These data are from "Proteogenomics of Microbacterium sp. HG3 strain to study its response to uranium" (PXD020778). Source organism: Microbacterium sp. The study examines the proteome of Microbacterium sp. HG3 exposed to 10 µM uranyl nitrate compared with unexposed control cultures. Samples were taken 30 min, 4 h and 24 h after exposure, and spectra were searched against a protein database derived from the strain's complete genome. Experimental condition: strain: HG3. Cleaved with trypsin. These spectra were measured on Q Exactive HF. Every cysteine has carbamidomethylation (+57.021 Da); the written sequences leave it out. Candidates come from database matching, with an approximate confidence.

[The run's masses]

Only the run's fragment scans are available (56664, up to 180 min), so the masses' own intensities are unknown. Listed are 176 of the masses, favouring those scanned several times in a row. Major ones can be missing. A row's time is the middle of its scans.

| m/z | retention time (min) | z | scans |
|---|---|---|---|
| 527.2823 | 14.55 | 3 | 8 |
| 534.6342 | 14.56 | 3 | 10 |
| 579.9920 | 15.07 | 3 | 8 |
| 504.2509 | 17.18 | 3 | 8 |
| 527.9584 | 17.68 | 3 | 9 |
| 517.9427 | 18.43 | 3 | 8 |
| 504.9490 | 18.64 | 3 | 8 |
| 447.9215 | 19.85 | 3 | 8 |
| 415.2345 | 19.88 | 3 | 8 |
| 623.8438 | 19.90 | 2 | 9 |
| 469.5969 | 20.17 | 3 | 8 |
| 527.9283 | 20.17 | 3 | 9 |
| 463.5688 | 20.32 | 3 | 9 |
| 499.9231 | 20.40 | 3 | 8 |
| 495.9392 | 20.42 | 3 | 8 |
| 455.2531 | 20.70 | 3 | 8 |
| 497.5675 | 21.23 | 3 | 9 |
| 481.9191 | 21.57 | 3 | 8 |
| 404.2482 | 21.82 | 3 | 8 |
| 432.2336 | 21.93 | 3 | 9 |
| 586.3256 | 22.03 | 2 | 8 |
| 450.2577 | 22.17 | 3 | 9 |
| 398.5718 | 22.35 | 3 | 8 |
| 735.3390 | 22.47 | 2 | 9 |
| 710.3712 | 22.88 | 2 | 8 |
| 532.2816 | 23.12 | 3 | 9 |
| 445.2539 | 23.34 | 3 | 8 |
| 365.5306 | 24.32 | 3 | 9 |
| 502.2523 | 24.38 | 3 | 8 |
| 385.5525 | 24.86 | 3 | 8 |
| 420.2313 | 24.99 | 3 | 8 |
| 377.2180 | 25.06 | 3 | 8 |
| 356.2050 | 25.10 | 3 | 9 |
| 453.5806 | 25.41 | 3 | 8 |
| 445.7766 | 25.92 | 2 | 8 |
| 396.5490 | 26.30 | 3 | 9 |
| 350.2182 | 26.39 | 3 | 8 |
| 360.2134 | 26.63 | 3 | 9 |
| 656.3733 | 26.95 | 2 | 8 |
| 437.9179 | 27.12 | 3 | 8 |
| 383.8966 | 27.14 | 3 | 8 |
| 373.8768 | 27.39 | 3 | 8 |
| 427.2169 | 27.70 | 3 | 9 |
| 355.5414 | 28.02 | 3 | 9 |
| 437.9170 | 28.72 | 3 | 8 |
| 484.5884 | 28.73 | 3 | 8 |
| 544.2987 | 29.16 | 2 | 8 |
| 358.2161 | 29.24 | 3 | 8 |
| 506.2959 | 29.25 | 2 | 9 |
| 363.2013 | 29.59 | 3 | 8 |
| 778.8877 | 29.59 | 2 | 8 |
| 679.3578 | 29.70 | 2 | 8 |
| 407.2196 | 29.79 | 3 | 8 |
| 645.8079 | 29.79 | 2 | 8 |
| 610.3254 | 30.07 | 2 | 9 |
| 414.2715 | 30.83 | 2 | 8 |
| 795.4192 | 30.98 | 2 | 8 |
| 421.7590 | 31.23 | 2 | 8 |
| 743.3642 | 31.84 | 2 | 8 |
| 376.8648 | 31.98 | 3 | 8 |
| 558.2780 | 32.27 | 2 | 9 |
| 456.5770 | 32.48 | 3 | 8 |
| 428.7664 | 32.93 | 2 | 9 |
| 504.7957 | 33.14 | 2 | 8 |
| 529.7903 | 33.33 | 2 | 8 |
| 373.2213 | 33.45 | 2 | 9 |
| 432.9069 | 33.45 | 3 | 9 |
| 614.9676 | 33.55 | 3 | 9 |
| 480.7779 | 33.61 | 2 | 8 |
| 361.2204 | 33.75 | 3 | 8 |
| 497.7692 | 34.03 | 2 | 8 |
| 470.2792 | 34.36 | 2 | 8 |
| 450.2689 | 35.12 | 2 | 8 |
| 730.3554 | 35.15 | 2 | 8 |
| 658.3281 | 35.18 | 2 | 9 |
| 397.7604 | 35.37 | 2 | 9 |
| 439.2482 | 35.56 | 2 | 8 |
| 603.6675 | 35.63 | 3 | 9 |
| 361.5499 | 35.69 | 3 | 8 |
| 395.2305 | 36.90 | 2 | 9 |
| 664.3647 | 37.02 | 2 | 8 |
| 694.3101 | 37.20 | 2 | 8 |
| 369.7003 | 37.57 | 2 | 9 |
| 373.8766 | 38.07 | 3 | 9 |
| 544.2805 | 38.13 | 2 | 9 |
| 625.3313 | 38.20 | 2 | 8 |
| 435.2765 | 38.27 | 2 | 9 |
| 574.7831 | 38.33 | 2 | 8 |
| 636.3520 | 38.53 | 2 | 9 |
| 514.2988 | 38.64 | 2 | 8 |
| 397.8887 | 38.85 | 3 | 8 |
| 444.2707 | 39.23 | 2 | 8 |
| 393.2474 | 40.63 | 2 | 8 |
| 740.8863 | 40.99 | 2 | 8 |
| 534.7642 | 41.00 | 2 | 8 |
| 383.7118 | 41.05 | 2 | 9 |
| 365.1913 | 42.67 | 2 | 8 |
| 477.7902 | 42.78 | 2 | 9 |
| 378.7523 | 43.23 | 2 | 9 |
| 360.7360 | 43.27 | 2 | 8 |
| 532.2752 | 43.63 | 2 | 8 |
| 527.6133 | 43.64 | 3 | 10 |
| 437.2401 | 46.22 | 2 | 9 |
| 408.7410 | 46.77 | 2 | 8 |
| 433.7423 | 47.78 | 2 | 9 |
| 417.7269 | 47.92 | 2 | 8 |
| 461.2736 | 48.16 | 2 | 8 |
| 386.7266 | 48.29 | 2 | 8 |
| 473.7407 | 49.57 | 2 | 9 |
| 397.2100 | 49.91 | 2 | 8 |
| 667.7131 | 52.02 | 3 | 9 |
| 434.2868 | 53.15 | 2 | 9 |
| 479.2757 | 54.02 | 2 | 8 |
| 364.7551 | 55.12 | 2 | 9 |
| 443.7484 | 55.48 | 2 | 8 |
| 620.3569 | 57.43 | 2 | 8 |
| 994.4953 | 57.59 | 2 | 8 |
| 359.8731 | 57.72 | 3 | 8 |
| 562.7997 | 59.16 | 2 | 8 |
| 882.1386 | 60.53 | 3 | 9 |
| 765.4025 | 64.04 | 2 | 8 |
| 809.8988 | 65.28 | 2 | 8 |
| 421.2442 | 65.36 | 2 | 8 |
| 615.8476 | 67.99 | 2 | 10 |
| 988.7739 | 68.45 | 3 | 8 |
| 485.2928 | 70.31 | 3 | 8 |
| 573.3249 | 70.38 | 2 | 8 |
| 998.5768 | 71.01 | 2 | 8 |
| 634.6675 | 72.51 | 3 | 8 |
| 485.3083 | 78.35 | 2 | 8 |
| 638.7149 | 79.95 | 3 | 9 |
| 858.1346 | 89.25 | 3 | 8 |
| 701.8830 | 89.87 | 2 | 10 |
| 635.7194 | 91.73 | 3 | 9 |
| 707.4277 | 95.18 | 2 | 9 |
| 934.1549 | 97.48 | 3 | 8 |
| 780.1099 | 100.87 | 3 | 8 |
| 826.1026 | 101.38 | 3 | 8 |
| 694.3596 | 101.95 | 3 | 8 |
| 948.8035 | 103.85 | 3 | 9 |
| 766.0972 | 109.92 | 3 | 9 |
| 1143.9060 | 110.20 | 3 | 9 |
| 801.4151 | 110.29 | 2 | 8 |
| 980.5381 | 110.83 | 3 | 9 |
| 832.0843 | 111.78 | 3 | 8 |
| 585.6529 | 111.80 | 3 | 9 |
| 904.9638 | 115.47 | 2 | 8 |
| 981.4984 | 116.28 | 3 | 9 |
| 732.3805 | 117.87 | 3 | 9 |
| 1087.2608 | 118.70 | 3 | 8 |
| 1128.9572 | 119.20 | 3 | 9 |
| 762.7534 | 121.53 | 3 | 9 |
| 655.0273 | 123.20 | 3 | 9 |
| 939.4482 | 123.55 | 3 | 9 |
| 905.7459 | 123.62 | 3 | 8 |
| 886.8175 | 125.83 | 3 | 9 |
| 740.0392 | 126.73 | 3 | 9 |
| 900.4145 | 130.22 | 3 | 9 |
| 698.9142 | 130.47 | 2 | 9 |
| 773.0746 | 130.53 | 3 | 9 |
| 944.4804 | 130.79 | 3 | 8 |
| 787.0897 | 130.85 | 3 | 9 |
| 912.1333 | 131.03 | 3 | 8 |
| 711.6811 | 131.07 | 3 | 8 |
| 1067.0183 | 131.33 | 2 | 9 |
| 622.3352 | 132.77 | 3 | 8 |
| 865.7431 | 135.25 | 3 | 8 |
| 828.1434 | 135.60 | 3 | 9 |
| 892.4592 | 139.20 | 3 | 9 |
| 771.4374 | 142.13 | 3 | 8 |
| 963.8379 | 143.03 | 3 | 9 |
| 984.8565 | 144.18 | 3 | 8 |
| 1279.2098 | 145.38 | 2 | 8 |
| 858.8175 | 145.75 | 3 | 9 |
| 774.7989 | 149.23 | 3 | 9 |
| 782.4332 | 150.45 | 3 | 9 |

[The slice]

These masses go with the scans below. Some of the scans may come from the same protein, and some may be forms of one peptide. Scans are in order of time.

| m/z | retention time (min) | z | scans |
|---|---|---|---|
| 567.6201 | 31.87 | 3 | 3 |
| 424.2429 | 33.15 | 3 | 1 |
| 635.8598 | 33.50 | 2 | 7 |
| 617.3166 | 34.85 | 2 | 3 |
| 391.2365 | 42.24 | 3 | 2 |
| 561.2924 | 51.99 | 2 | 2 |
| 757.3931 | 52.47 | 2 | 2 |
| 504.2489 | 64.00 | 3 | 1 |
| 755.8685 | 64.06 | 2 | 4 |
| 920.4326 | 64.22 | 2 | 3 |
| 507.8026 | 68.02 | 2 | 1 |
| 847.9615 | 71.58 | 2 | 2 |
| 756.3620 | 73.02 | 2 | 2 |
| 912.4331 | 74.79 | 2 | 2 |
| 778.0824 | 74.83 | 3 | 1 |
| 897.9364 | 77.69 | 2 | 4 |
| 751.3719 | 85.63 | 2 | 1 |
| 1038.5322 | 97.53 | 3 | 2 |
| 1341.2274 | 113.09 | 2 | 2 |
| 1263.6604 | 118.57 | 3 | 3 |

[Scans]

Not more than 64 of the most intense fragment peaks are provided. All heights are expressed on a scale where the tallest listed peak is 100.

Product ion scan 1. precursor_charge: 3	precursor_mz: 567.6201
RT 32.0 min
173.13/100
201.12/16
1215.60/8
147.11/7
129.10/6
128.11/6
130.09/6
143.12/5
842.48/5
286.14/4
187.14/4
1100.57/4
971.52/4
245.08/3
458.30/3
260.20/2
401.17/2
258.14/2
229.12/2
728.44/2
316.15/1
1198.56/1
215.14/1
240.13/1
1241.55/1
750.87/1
Best hit: SLN[+0.9840]GIDEENNRPTLK
Posterior probability: 99%
Other contenders: none found
Source protein: 30S ribosomal protein S9 (rpsI, A0ACD4B938, Microbacterium maritypicum)
Ions assigned:
ion	m/z
y_1-H2O	129.10
y_1-NH3	130.09
y_1	147.11
a_2	173.13
internal TL-CO	187.14
b_2	201.12
internal TL	215.14
internal LN[+0.9840]	229.12
internal DE	245.08
y_2	260.20
internal LN[+0.9840]G	286.14
b_3	316.15
internal N[+0.9840]GID	401.17
y_4	458.30
y_6	728.44
y_13(2+)	750.87
y_7	842.48
y_8	971.52
y_9	1100.57
y_10-NH3	1198.56
y_10	1215.60

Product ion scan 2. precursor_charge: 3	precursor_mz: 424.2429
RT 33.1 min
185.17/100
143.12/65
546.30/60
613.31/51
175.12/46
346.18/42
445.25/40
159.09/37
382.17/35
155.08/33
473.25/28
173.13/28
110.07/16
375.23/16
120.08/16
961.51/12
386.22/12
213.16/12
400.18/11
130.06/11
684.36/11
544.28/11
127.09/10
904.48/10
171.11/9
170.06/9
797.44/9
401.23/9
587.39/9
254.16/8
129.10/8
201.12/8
Best hit: IVPGSGTITVNGR
Posterior probability: 70%
Other contenders: LVPGSGTITVNGR (30%)
The I/L forms fit the peaks equally well.
Source protein: 30S ribosomal protein S9 (rpsI, A0ACD4B938, Microbacterium maritypicum)
Ions assigned (first sequence):
ion	m/z
internal PG-CO	127.09
internal PG	155.08
internal TV-CO	173.13
y_1	175.12
a_2	185.17
internal TV	201.12
b_2	213.16
y_3	346.18
internal PGSGT	400.18
y_4	445.25
y_5	546.30
y_9	904.48
y_10	961.51
Probably co-isolated: RPFPDLASPNR (3+, m/z 423.89): b_2 254.16, y_3 386.22, b_3 401.23, y_4 473.25, y_5 544.28, b_5 613.31

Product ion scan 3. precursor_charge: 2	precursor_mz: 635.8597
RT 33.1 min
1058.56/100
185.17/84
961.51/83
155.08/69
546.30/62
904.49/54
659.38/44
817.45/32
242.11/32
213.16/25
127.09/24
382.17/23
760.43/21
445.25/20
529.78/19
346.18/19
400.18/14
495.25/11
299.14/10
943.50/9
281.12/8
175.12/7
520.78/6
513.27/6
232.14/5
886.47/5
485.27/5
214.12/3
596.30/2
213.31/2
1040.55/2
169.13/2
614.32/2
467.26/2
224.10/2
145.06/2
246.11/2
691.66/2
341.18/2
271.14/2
Best hit: IVPGSGTITVNGR
Posterior probability: 70%
Other contenders: LVPGSGTITVNGR (30%)
The I/L forms fit the peaks equally well.
Source protein: 30S ribosomal protein S9 (rpsI, A0ACD4B938, Microbacterium maritypicum)
Ions assigned (first sequence):
ion	m/z
internal PG-CO	127.09
internal GS	145.06
internal PG	155.08
y_1	175.12
a_2	185.17
b_2	213.16
internal VN	214.12
internal PGS-H2O	224.10
y_2	232.14
internal PGS	242.11
internal SGT	246.11
internal VNG	271.14
internal PGSG	299.14
internal VPGS	341.18
y_3	346.18
internal PGSGT	400.18
y_4	445.25
internal PGSGTI	513.27
y_11-H2O(2+)	520.78
y_11(2+)	529.78
y_5	546.30
y_6	659.38
y_7	760.43
y_8	817.45
y_9-H2O	886.47
y_9	904.49
y_10-H2O	943.50
y_10	961.51
y_11-H2O	1040.55
y_11	1058.56

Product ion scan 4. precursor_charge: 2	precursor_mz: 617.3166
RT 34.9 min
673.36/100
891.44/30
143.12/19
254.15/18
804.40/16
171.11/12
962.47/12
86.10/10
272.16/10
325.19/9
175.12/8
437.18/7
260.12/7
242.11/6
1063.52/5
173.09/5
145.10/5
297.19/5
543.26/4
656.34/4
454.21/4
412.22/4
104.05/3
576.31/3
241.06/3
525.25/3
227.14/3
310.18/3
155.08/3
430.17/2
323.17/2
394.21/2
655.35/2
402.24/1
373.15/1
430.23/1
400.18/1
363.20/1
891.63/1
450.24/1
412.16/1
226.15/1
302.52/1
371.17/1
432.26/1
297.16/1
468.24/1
Best hit: GLTASMPGSSAVR
Posterior probability: 99%
Other contenders: none found
Ions assigned:
ion	m/z
immonium L/I	86.10
immonium M	104.05
a_2	143.12
internal TA-CO	145.10
internal PG	155.08
b_2	171.11
internal TA	173.09
y_1	175.12
internal PGS	242.11
b_3-H2O	254.15
internal TAS	260.12
b_3	272.16
b_4-H2O	325.19
internal SMPG	373.15
internal PGSSA	400.18
a_5	402.24
b_5-H2O	412.22
b_5	430.23
y_4	432.26
b_6-H2O	543.26
y_6	576.31
y_7-H2O	655.35
y_7-NH3	656.34
y_7	673.36
y_8	804.40
y_9	891.44
y_10	962.47
y_11	1063.52

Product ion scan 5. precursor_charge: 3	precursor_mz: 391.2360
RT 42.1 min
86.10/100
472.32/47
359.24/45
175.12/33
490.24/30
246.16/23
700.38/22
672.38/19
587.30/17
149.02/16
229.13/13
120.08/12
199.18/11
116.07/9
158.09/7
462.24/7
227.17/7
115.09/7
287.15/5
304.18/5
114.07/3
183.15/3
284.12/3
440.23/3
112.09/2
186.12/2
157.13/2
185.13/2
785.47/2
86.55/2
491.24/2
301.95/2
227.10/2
Best hit: FRGEPLLIAR
Posterior probability: 99%
Other contenders: none found
Ions assigned:
ion	m/z
immonium L/I	86.10
immonium R-NH3	112.09
immonium F	120.08
internal IA-CO	157.13
y_1-NH3	158.09
y_1	175.12
internal IA	185.13
internal LL-CO	199.18
internal EP	227.10
internal LL	227.17
y_2-NH3	229.13
y_2	246.16
internal GEP	284.12
b_2-NH3	287.15
b_2	304.18
y_3	359.24
internal RGEP	440.23
a_4	462.24
y_4	472.32
b_4	490.24
b_5	587.30
a_6	672.38
b_6	700.38

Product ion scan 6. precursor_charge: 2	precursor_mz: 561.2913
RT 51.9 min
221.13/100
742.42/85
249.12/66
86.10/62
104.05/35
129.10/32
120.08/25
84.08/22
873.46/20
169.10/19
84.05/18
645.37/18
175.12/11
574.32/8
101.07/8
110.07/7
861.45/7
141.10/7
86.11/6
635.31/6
Best hit: TFMPALNATR
Posterior probability: 99%
Other contenders: none found
Source protein: Efflux RND transporter permease subunit (NMQ05_17895, A0ACD4B5U1, Microbacterium maritypicum)
Ions assigned:
ion	m/z
immonium L/I	86.10
immonium M	104.05
immonium F	120.08
internal PA-CO	141.10
internal PA	169.10
y_1	175.12
a_2	221.13
b_2	249.12
y_5	574.32
y_6	645.37
y_7	742.42
y_8	873.46

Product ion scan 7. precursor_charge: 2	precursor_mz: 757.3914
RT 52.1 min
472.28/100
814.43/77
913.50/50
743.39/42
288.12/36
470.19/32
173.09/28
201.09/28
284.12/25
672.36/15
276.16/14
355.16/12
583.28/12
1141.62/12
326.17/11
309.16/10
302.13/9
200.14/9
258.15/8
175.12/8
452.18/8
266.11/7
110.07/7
Best hit: EATADLVAAAEPVEK
Posterior probability: 99%
Other contenders: none found
Source protein: Efflux RND transporter permease subunit (NMQ05_17895, A0ACD4B5U1, Microbacterium maritypicum)
Ions assigned:
ion	m/z
a_2	173.09
b_2	201.09
y_2-H2O	258.15
y_2	276.16
b_3-H2O	284.12
internal TAD	288.12
b_3	302.13
internal EPV	326.17
b_4-H2O	355.16
b_5-H2O	470.19
y_4	472.28
b_6-H2O	583.28
y_6	672.36
y_7	743.39
y_8	814.43
y_9	913.50
y_11	1141.62

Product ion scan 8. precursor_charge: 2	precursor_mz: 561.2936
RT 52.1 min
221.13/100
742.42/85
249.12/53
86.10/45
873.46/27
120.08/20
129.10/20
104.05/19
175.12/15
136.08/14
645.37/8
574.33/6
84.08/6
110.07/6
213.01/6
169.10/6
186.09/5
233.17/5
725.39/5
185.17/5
Same precursor as scan 6 and at about the same time. Recurring here: scan 6's b_2, y_1, y_5, y_6, y_7 and y_8.
Best hit: TFMPALNATR
Posterior probability: 99%
Other contenders: none found
Source protein: Efflux RND transporter permease subunit (NMQ05_17895, A0ACD4B5U1, Microbacterium maritypicum)
Ions assigned:
ion	m/z
immonium L/I	86.10
immonium M	104.05
immonium F	120.08
internal PA	169.10
y_1	175.12
internal NA	186.09
a_2	221.13
b_2	249.12
y_5	574.33
y_6	645.37
y_7-NH3	725.39
y_7	742.42
y_8	873.46

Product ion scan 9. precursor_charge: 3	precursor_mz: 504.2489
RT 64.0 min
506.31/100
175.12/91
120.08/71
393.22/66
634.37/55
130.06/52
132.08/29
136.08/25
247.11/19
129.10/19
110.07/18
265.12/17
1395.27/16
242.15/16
Best hit: EYAGNGGDLQLAFR
Posterior probability: 90%
Other contenders: none found
Source protein: Glutamine--fructose-6-phosphate transaminase (Isomerizing) (glmS, A0ACD4B807, Microbacterium maritypicum)
Ions assigned:
ion	m/z
immonium F	120.08
immonium Y	136.08
y_1	175.12
internal LQ	242.15
a_2	265.12
y_3	393.22
y_4	506.31
y_5	634.37

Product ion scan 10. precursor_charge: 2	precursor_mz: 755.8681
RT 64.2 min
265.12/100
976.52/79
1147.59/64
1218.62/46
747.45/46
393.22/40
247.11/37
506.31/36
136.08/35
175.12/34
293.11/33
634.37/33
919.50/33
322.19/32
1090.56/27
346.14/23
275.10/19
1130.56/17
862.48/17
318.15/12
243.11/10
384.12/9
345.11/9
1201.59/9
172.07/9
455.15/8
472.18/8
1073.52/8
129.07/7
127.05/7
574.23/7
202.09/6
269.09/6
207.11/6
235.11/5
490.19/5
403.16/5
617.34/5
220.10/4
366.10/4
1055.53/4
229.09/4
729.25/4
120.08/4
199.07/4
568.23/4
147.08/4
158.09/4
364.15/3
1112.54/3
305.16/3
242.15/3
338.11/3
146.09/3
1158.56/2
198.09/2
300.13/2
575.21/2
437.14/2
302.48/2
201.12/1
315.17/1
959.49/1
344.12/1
Same neutral mass as scan 9, in a different charge state and at about the same time. The peaks in common include that scan's y_1, y_3, y_4 and y_5.
Best hit: EYAGNGGDLQLAFR
Posterior probability: 99%
Other contenders: none found
Source protein: Glutamine--fructose-6-phosphate transaminase (Isomerizing) (glmS, A0ACD4B807, Microbacterium maritypicum)
Ions assigned:
ion	m/z
immonium F	120.08
internal AG	129.07
immonium Y	136.08
y_1-NH3	158.09
internal GN	172.07
y_1	175.12
internal YA-CO	207.11
internal GNG	229.09
internal YA	235.11
internal LQ	242.15
internal AGN	243.11
a_2	265.12
b_2-H2O	275.10
b_2	293.11
internal AGNG	300.13
y_2-NH3	305.16
y_2	322.19
internal NGGD	344.12
b_3-H2O	346.14
b_3	364.15
y_3	393.22
b_4-H2O	403.16
y_4	506.31
b_6-H2O	574.23
b_6-NH3	575.21
y_5-NH3	617.34
y_5	634.37
y_6	747.45
y_7	862.48
y_8	919.50
y_9-NH3	959.49
y_9	976.52
y_10	1090.56
y_11-NH3	1130.56
y_11	1147.59
y_12-NH3	1201.59
y_12	1218.62

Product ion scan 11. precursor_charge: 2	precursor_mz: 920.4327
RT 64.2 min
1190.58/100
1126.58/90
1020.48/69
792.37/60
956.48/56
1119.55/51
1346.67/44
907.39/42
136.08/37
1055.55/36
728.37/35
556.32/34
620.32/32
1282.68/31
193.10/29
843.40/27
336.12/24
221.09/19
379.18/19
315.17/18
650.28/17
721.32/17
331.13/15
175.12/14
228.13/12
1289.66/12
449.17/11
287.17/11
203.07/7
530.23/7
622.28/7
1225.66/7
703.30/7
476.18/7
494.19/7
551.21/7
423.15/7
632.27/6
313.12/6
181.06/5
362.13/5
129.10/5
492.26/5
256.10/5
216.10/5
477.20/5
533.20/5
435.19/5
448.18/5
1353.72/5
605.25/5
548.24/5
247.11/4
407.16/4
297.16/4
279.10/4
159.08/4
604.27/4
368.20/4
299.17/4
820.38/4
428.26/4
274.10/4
Best hit: GYDSAGVAVIDGDGALGM[+15.9949]R
Posterior probability: 99%
Other contenders: none found
Source protein: Glutamine--fructose-6-phosphate transaminase (Isomerizing) (glmS, A0ACD4B807, Microbacterium maritypicum)
Ions assigned:
ion	m/z
immonium Y	136.08
internal SA	159.08
y_1	175.12
a_2	193.10
internal DS	203.07
internal SAG	216.10
b_2	221.09
internal AGV	228.13
internal DSA-H2O	256.10
internal DSA	274.10
internal YD	279.10
internal AGVA	299.17
internal DSAG	331.13
b_3	336.12
y_3	379.18
b_4	423.15
y_4-CH4SO	428.26
b_5-H2O	476.18
y_4	492.26
b_5	494.19
b_6-H2O	533.20
b_6	551.21
y_6-CH4SO	556.32
y_6	620.32
b_7-H2O	632.27
b_7	650.28
b_8-H2O	703.30
b_8	721.32
y_8-CH4SO	728.37
y_8	792.37
b_9	820.38
y_9-CH4SO	843.40
y_9	907.39
y_10-CH4SO	956.48
y_10	1020.48
y_11-CH4SO	1055.55
y_11	1119.55
y_12-CH4SO	1126.58
y_12	1190.58
y_13-CH4SO	1225.66
y_14-CH4SO	1282.68
y_13	1289.66
y_14	1346.67
y_15-CH4SO	1353.72

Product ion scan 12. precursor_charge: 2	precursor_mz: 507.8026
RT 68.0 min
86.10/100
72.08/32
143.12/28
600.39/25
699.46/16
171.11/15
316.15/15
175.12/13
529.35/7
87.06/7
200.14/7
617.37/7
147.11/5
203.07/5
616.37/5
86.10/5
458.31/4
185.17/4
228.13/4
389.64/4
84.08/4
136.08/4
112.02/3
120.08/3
Best hit: SDIVAAVLAR
Posterior probability: 99%
Other contenders: none found
Ions assigned:
ion	m/z
immonium V	72.08
immonium L/I	86.10
internal VA-CO	143.12
internal VA	171.11
y_1	175.12
b_2	203.07
b_3	316.15
y_4	458.31
y_5	529.35
y_6	600.39
y_7	699.46

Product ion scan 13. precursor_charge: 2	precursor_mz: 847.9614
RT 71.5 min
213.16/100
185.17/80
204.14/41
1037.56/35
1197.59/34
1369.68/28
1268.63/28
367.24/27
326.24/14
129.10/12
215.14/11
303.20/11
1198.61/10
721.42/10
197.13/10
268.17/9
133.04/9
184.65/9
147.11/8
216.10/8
Best hit: VIITACGTASYAALVGK
Posterior probability: 99%
Other contenders: none found
Source protein: Glutamine--fructose-6-phosphate transaminase (Isomerizing) (glmS, A0ACD4B807, Microbacterium maritypicum)
Ions assigned:
ion	m/z
y_1-H2O	129.10
immonium C(cam)	133.04
y_1	147.11
a_2	185.17
internal IT-H2O	197.13
y_2	204.14
b_2	213.16
internal IT	215.14
y_3	303.20
b_3	326.24
y_7	721.42
y_11	1037.56
y_12	1197.59
y_13	1268.63
y_14	1369.68

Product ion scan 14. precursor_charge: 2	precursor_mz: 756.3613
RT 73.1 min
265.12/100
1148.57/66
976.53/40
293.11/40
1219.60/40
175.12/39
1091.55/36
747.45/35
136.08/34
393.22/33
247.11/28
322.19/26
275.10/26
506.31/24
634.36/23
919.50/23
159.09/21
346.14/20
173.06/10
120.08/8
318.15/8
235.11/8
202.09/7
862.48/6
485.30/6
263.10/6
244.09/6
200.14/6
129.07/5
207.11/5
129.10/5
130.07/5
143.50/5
Compared with scan 9, the neutral mass is about 0.98 Da heavier. Recurring here: scan 9's y_1, y_3, y_4 and y_5.
Best hit: EYAGN[+0.9840]GGDLQLAFR
Posterior probability: 99%
Other contenders: none found
Source protein: Glutamine--fructose-6-phosphate transaminase (Isomerizing) (glmS, A0ACD4B807, Microbacterium maritypicum)
Ions assigned:
ion	m/z
immonium F	120.08
internal AG	129.07
immonium Y	136.08
internal GN[+0.9840]	173.06
y_1	175.12
internal YA-CO	207.11
internal YA	235.11
internal AGN[+0.9840]	244.09
a_2	265.12
b_2-H2O	275.10
b_2	293.11
y_2	322.19
b_3-H2O	346.14
y_3	393.22
y_4	506.31
y_5	634.36
y_6	747.45
y_7	862.48
y_8	919.50
y_9	976.53
y_10	1091.55
y_11	1148.57
y_12	1219.60

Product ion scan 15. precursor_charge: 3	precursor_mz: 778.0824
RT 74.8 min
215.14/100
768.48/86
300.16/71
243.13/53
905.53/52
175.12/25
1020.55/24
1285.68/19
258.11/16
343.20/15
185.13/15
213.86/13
Best hit: LEGAFTLLAMHQDHPGLVVGAR
Posterior probability: 90%
Other contenders: none found
Source protein: Glutamine--fructose-6-phosphate transaminase (Isomerizing) (glmS, A0ACD4B807, Microbacterium maritypicum)
Ions assigned:
ion	m/z
y_1	175.12
internal LA	185.13
a_2	215.14
b_2	243.13
internal EGA	258.11
b_3	300.16
y_8	768.48
y_9	905.53
y_10	1020.55
y_12	1285.68

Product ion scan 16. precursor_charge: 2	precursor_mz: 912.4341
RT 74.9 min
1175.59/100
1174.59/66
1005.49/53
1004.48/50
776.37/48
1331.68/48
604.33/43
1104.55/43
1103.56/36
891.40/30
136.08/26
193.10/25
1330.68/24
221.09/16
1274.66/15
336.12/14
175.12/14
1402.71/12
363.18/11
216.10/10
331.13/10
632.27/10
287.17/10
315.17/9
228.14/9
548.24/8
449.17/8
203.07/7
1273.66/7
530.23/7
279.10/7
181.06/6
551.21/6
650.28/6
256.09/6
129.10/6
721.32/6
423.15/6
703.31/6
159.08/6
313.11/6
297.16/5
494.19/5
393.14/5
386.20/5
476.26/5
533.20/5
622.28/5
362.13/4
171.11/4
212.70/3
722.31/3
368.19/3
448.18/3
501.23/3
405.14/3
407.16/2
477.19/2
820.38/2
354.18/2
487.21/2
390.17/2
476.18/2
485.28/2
Relative to scan 11, the neutral mass is about 16.00 Da lighter. Recurring here: scan 11's b_3, b_4, b_5, b_6, b_7, b_8, b_9 and y_1. Shifted by that mass: scan 11's y_3 to 363.18, y_4 to 476.26, y_6 to 604.33, y_8 to 776.37, y_9 to 891.40.
Best hit: GYDSAGVAVIDGDGALGMR
Posterior probability: 99%
Other contenders: none found
Source protein: Glutamine--fructose-6-phosphate transaminase (Isomerizing) (glmS, A0ACD4B807, Microbacterium maritypicum)
Ions assigned:
ion	m/z
immonium Y	136.08
internal SA	159.08
internal VA	171.11
y_1	175.12
a_2	193.10
internal DS	203.07
internal SAG	216.10
b_2	221.09
internal AGV	228.14
internal YD	279.10
internal SAGV	315.17
internal DSAG	331.13
b_3	336.12
y_3	363.18
b_4-H2O	405.14
b_4	423.15
b_5-H2O	476.18
y_4	476.26
b_5	494.19
b_6-H2O	533.20
b_6	551.21
y_6	604.33
b_7-H2O	632.27
b_7	650.28
b_8-H2O	703.31
b_8	721.32
y_8	776.37
b_9	820.38
y_9	891.40
y_10	1004.48
y_10+i	1005.49
y_11	1103.56
y_11+i	1104.55
y_12	1174.59
y_13	1273.66
y_14	1330.68

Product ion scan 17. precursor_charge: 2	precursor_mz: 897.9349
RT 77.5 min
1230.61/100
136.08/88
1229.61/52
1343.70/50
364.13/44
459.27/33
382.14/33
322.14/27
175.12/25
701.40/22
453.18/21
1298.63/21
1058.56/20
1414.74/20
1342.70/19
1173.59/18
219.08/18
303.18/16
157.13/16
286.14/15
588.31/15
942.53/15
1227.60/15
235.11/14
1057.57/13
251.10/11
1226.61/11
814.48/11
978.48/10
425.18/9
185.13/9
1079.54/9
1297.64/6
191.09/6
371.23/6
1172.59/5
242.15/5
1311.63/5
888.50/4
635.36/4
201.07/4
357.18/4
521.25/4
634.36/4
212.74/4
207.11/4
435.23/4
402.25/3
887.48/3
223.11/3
Best hit: MSYALGDDQLLEGVQR
Posterior probability: 99%
Other contenders: none found
Ions assigned:
ion	m/z
immonium Y	136.08
internal AL-CO	157.13
y_1	175.12
internal AL	185.13
a_2	191.09
b_2-H2O	201.07
internal YA-CO	207.11
b_2	219.08
internal SY-CO	223.11
internal YA	235.11
internal QL	242.15
internal SY	251.10
internal LGD	286.14
y_2	303.18
internal SYA	322.14
internal DQL	357.18
b_3-H2O	364.13
b_3	382.14
y_3	402.25
a_4	425.18
internal SYAL	435.23
b_4	453.18
y_4	459.27
y_5	588.31
y_6	701.40
y_7	814.48
y_8	942.53
y_9	1057.57
y_10	1172.59
y_11	1229.61
y_12	1342.70

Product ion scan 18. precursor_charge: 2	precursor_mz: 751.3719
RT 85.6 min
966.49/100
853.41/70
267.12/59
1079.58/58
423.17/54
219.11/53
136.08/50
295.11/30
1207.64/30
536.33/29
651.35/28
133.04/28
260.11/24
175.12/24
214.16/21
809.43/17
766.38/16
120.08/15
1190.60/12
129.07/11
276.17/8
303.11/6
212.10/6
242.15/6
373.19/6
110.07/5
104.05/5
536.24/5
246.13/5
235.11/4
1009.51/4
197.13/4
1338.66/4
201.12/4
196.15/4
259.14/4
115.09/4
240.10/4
Best hit: YMQILSDDFITR
Posterior probability: 99%
Other contenders: none found
Ions assigned:
ion	m/z
immonium M	104.05
immonium F	120.08
immonium Y	136.08
y_1	175.12
internal LS	201.12
internal QI-CO	214.16
internal QI	242.15
y_2-NH3	259.14
internal MQ	260.11
a_2	267.12
y_2	276.17
b_2	295.11
internal MQI	373.19
b_3	423.17
y_5	651.35
y_6	766.38
y_7	853.41
y_8	966.49
y_9	1079.58
y_10-NH3	1190.60
y_10	1207.64

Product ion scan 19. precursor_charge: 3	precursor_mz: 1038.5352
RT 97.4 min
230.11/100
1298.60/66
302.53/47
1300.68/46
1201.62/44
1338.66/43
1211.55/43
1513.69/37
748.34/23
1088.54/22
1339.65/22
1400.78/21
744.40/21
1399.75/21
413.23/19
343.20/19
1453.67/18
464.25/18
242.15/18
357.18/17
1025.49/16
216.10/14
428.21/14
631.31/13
Best hit: YRDPVIGADTLVVSISQSGETMDTLM[+15.9949]AVK at M+1
Posterior probability: 85%
Other contenders: none found
Source protein: Glutamine--fructose-6-phosphate transaminase (Isomerizing) (glmS, A0ACD4B807, Microbacterium maritypicum)
Ions assigned:
ion	m/z
internal SQ	216.10
internal IGA	242.15
internal IGAD	357.18
b_8-NH3(2+)	428.21
y_4	464.25
b_5	631.31
b_6	744.40
y_14-H2O(2+)	748.34
y_9	1025.49
b_10	1088.54
b_11	1201.62
y_11	1211.55
y_12	1298.60
b_12	1300.68
b_13	1399.75
y_14	1513.69

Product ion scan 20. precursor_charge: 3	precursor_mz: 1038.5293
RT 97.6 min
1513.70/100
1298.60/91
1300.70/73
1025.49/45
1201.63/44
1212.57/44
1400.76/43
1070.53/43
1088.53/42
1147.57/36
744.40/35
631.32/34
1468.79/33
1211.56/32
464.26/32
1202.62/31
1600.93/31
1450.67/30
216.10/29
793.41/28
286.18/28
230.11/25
Best hit: YRDPVIGADTLVVSISQSGETMDTLM[+15.9949]AVK at M+1
Posterior probability: 90%
Other contenders: none found
Source protein: Glutamine--fructose-6-phosphate transaminase (Isomerizing) (glmS, A0ACD4B807, Microbacterium maritypicum)
Ions assigned:
ion	m/z
internal SQ	216.10
y_4	464.26
b_5	631.32
b_6	744.40
y_7	793.41
y_9	1025.49
b_10-H2O	1070.53
b_10	1088.53
y_22-H2O(2+)	1147.57
b_11	1201.63
y_11	1211.56
y_11+i	1212.57
y_12	1298.60
b_12	1300.70
b_14-H2O	1468.79
y_14	1513.70

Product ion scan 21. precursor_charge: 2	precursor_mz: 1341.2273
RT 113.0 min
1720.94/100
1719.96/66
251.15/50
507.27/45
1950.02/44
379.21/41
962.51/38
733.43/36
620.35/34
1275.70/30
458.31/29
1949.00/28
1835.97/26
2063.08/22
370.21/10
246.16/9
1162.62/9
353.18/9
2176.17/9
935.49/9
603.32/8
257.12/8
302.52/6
Best hit: LHQQLINDPFTVLNLAGAYDVIAR
Posterior probability: 90%
Other contenders: none found
Source protein: 30S ribosomal protein S9 (rpsI, A0ACD4B938, Microbacterium maritypicum)
Ions assigned:
ion	m/z
y_2	246.16
b_2	251.15
internal QQ	257.12
internal QQL	370.21
b_3	379.21
y_4	458.31
b_4	507.27
b_5-NH3	603.32
b_5	620.35
b_6	733.43
y_9	935.49
b_8	962.51
y_11	1162.62
y_12	1275.70
y_16	1719.96
y_18	1949.00

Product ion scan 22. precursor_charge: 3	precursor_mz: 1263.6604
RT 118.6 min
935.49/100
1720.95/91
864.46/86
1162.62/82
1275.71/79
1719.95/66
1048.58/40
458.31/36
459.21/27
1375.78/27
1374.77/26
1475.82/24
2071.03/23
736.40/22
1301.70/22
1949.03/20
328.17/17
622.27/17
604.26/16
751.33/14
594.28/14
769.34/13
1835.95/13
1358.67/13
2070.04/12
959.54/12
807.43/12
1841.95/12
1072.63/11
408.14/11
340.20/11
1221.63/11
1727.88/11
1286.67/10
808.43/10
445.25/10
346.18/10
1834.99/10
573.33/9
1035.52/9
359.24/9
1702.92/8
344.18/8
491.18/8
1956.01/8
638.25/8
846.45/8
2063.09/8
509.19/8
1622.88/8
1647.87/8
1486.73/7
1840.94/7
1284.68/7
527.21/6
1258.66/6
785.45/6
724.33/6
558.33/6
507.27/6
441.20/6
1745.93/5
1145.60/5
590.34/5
Relative to scan 21, the neutral mass is about 1107.52 Da heavier. Shared peaks include that scan's y_4, y_9, y_11, y_12, y_16 and y_18. Moved by the same mass: that scan's b_2 to 1358.67 (b_11 here), b_3 to 1486.73 (b_12 here), b_5 to 1727.88 (b_14 here), b_8 to 2070.04 (b_17 here).
Best hit: TIEDYFPNKLHQQLINDPFTVLNLAGAYDVIAR
Posterior probability: 99%
Other contenders: none found
Source protein: 30S ribosomal protein S9 (rpsI, A0ACD4B938, Microbacterium maritypicum)
Ions assigned:
ion	m/z
internal PFT-H2O	328.17
internal PNK	340.20
b_3	344.18
internal PFT	346.18
y_3	359.24
internal EDY	408.14
b_4-H2O	441.20
internal PFTV	445.25
y_4	458.31
b_4	459.21
internal LHQQ	507.27
internal PFTVL	558.33
y_5	573.33
internal PNKLH	590.34
a_5	594.28
b_5-H2O	604.26
b_5	622.27
y_6	736.40
b_6-H2O	751.33
b_6	769.34
y_7	807.43
y_8-H2O	846.45
y_8	864.46
y_9	935.49
b_17(2+)	1035.52
y_10	1048.58
y_11-NH3	1145.60
y_11	1162.62
y_12	1275.71
y_23(2+)	1284.68
b_11	1358.67
y_13	1374.77
y_13+i	1375.78
y_14	1475.82
b_12	1486.73
y_15	1622.88
y_16-NH3	1702.92
y_16	1719.95
y_16+i	1720.95
b_14	1727.88
y_32-NH3(2+)	1835.95
y_18	1949.03
b_17	2070.04
b_17+i	2071.03

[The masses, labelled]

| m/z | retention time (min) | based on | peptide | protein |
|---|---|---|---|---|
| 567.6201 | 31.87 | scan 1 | SLN[+0.9840]GIDEENNRPTLK | rpsI |
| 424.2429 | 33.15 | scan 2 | IVPGSGTITVNGR (I or L uncertain) | rpsI |
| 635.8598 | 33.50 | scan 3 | IVPGSGTITVNGR (I or L uncertain) | rpsI |
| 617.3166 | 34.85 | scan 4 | GLTASMPGSSAVR | - |
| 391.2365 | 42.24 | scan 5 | FRGEPLLIAR | - |
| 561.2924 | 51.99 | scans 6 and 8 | TFMPALNATR | Efflux RND transporter permease subunit (A0ACD4B5U1) |
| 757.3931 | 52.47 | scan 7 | EATADLVAAAEPVEK | Efflux RND transporter permease subunit (A0ACD4B5U1) |
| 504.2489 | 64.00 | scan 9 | EYAGNGGDLQLAFR | glmS |
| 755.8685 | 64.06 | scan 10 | EYAGNGGDLQLAFR | glmS |
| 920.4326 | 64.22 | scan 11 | GYDSAGVAVIDGDGALGM[+15.9949]R | glmS |
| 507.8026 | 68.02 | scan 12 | SDIVAAVLAR | - |
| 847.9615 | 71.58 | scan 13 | VIITACGTASYAALVGK | glmS |
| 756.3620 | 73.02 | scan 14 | EYAGN[+0.9840]GGDLQLAFR | glmS |
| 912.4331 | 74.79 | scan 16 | GYDSAGVAVIDGDGALGMR | glmS |
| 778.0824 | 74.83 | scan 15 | LEGAFTLLAMHQDHPGLVVGAR | glmS |
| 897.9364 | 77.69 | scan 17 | MSYALGDDQLLEGVQR | - |
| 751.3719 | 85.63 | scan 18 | YMQILSDDFITR | - |
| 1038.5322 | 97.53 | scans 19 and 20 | YRDPVIGADTLVVSISQSGETMDTLM[+15.9949]AVK at M+1 | glmS |
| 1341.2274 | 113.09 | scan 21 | LHQQLINDPFTVLNLAGAYDVIAR | rpsI |
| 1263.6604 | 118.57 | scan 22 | TIEDYFPNKLHQQLINDPFTVLNLAGAYDVIAR | rpsI |

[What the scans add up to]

- Scans 1, 2, 3, 21 and 22: 4 peptides of 30S ribosomal protein S9 (rpsI, A0ACD4B938, Microbacterium maritypicum). These scans cover residues 51-96 and 116-130 of its 161 residues.
- Scans 6, 7 and 8: 2 peptides of Efflux RND transporter permease subunit (NMQ05_17895, A0ACD4B5U1, Microbacterium maritypicum). These scans cover residues 535-544 and 590-604 of its 1205 residues.
- Scans 9, 10, 11, 13, 14, 15, 16, 19 and 20: 5 peptides of Glutamine--fructose-6-phosphate transaminase (Isomerizing) (glmS, A0ACD4B807, Microbacterium maritypicum). These scans cover residues 28-46, 138-151, 157-178, 299-315 and 336-364 of its 615 residues.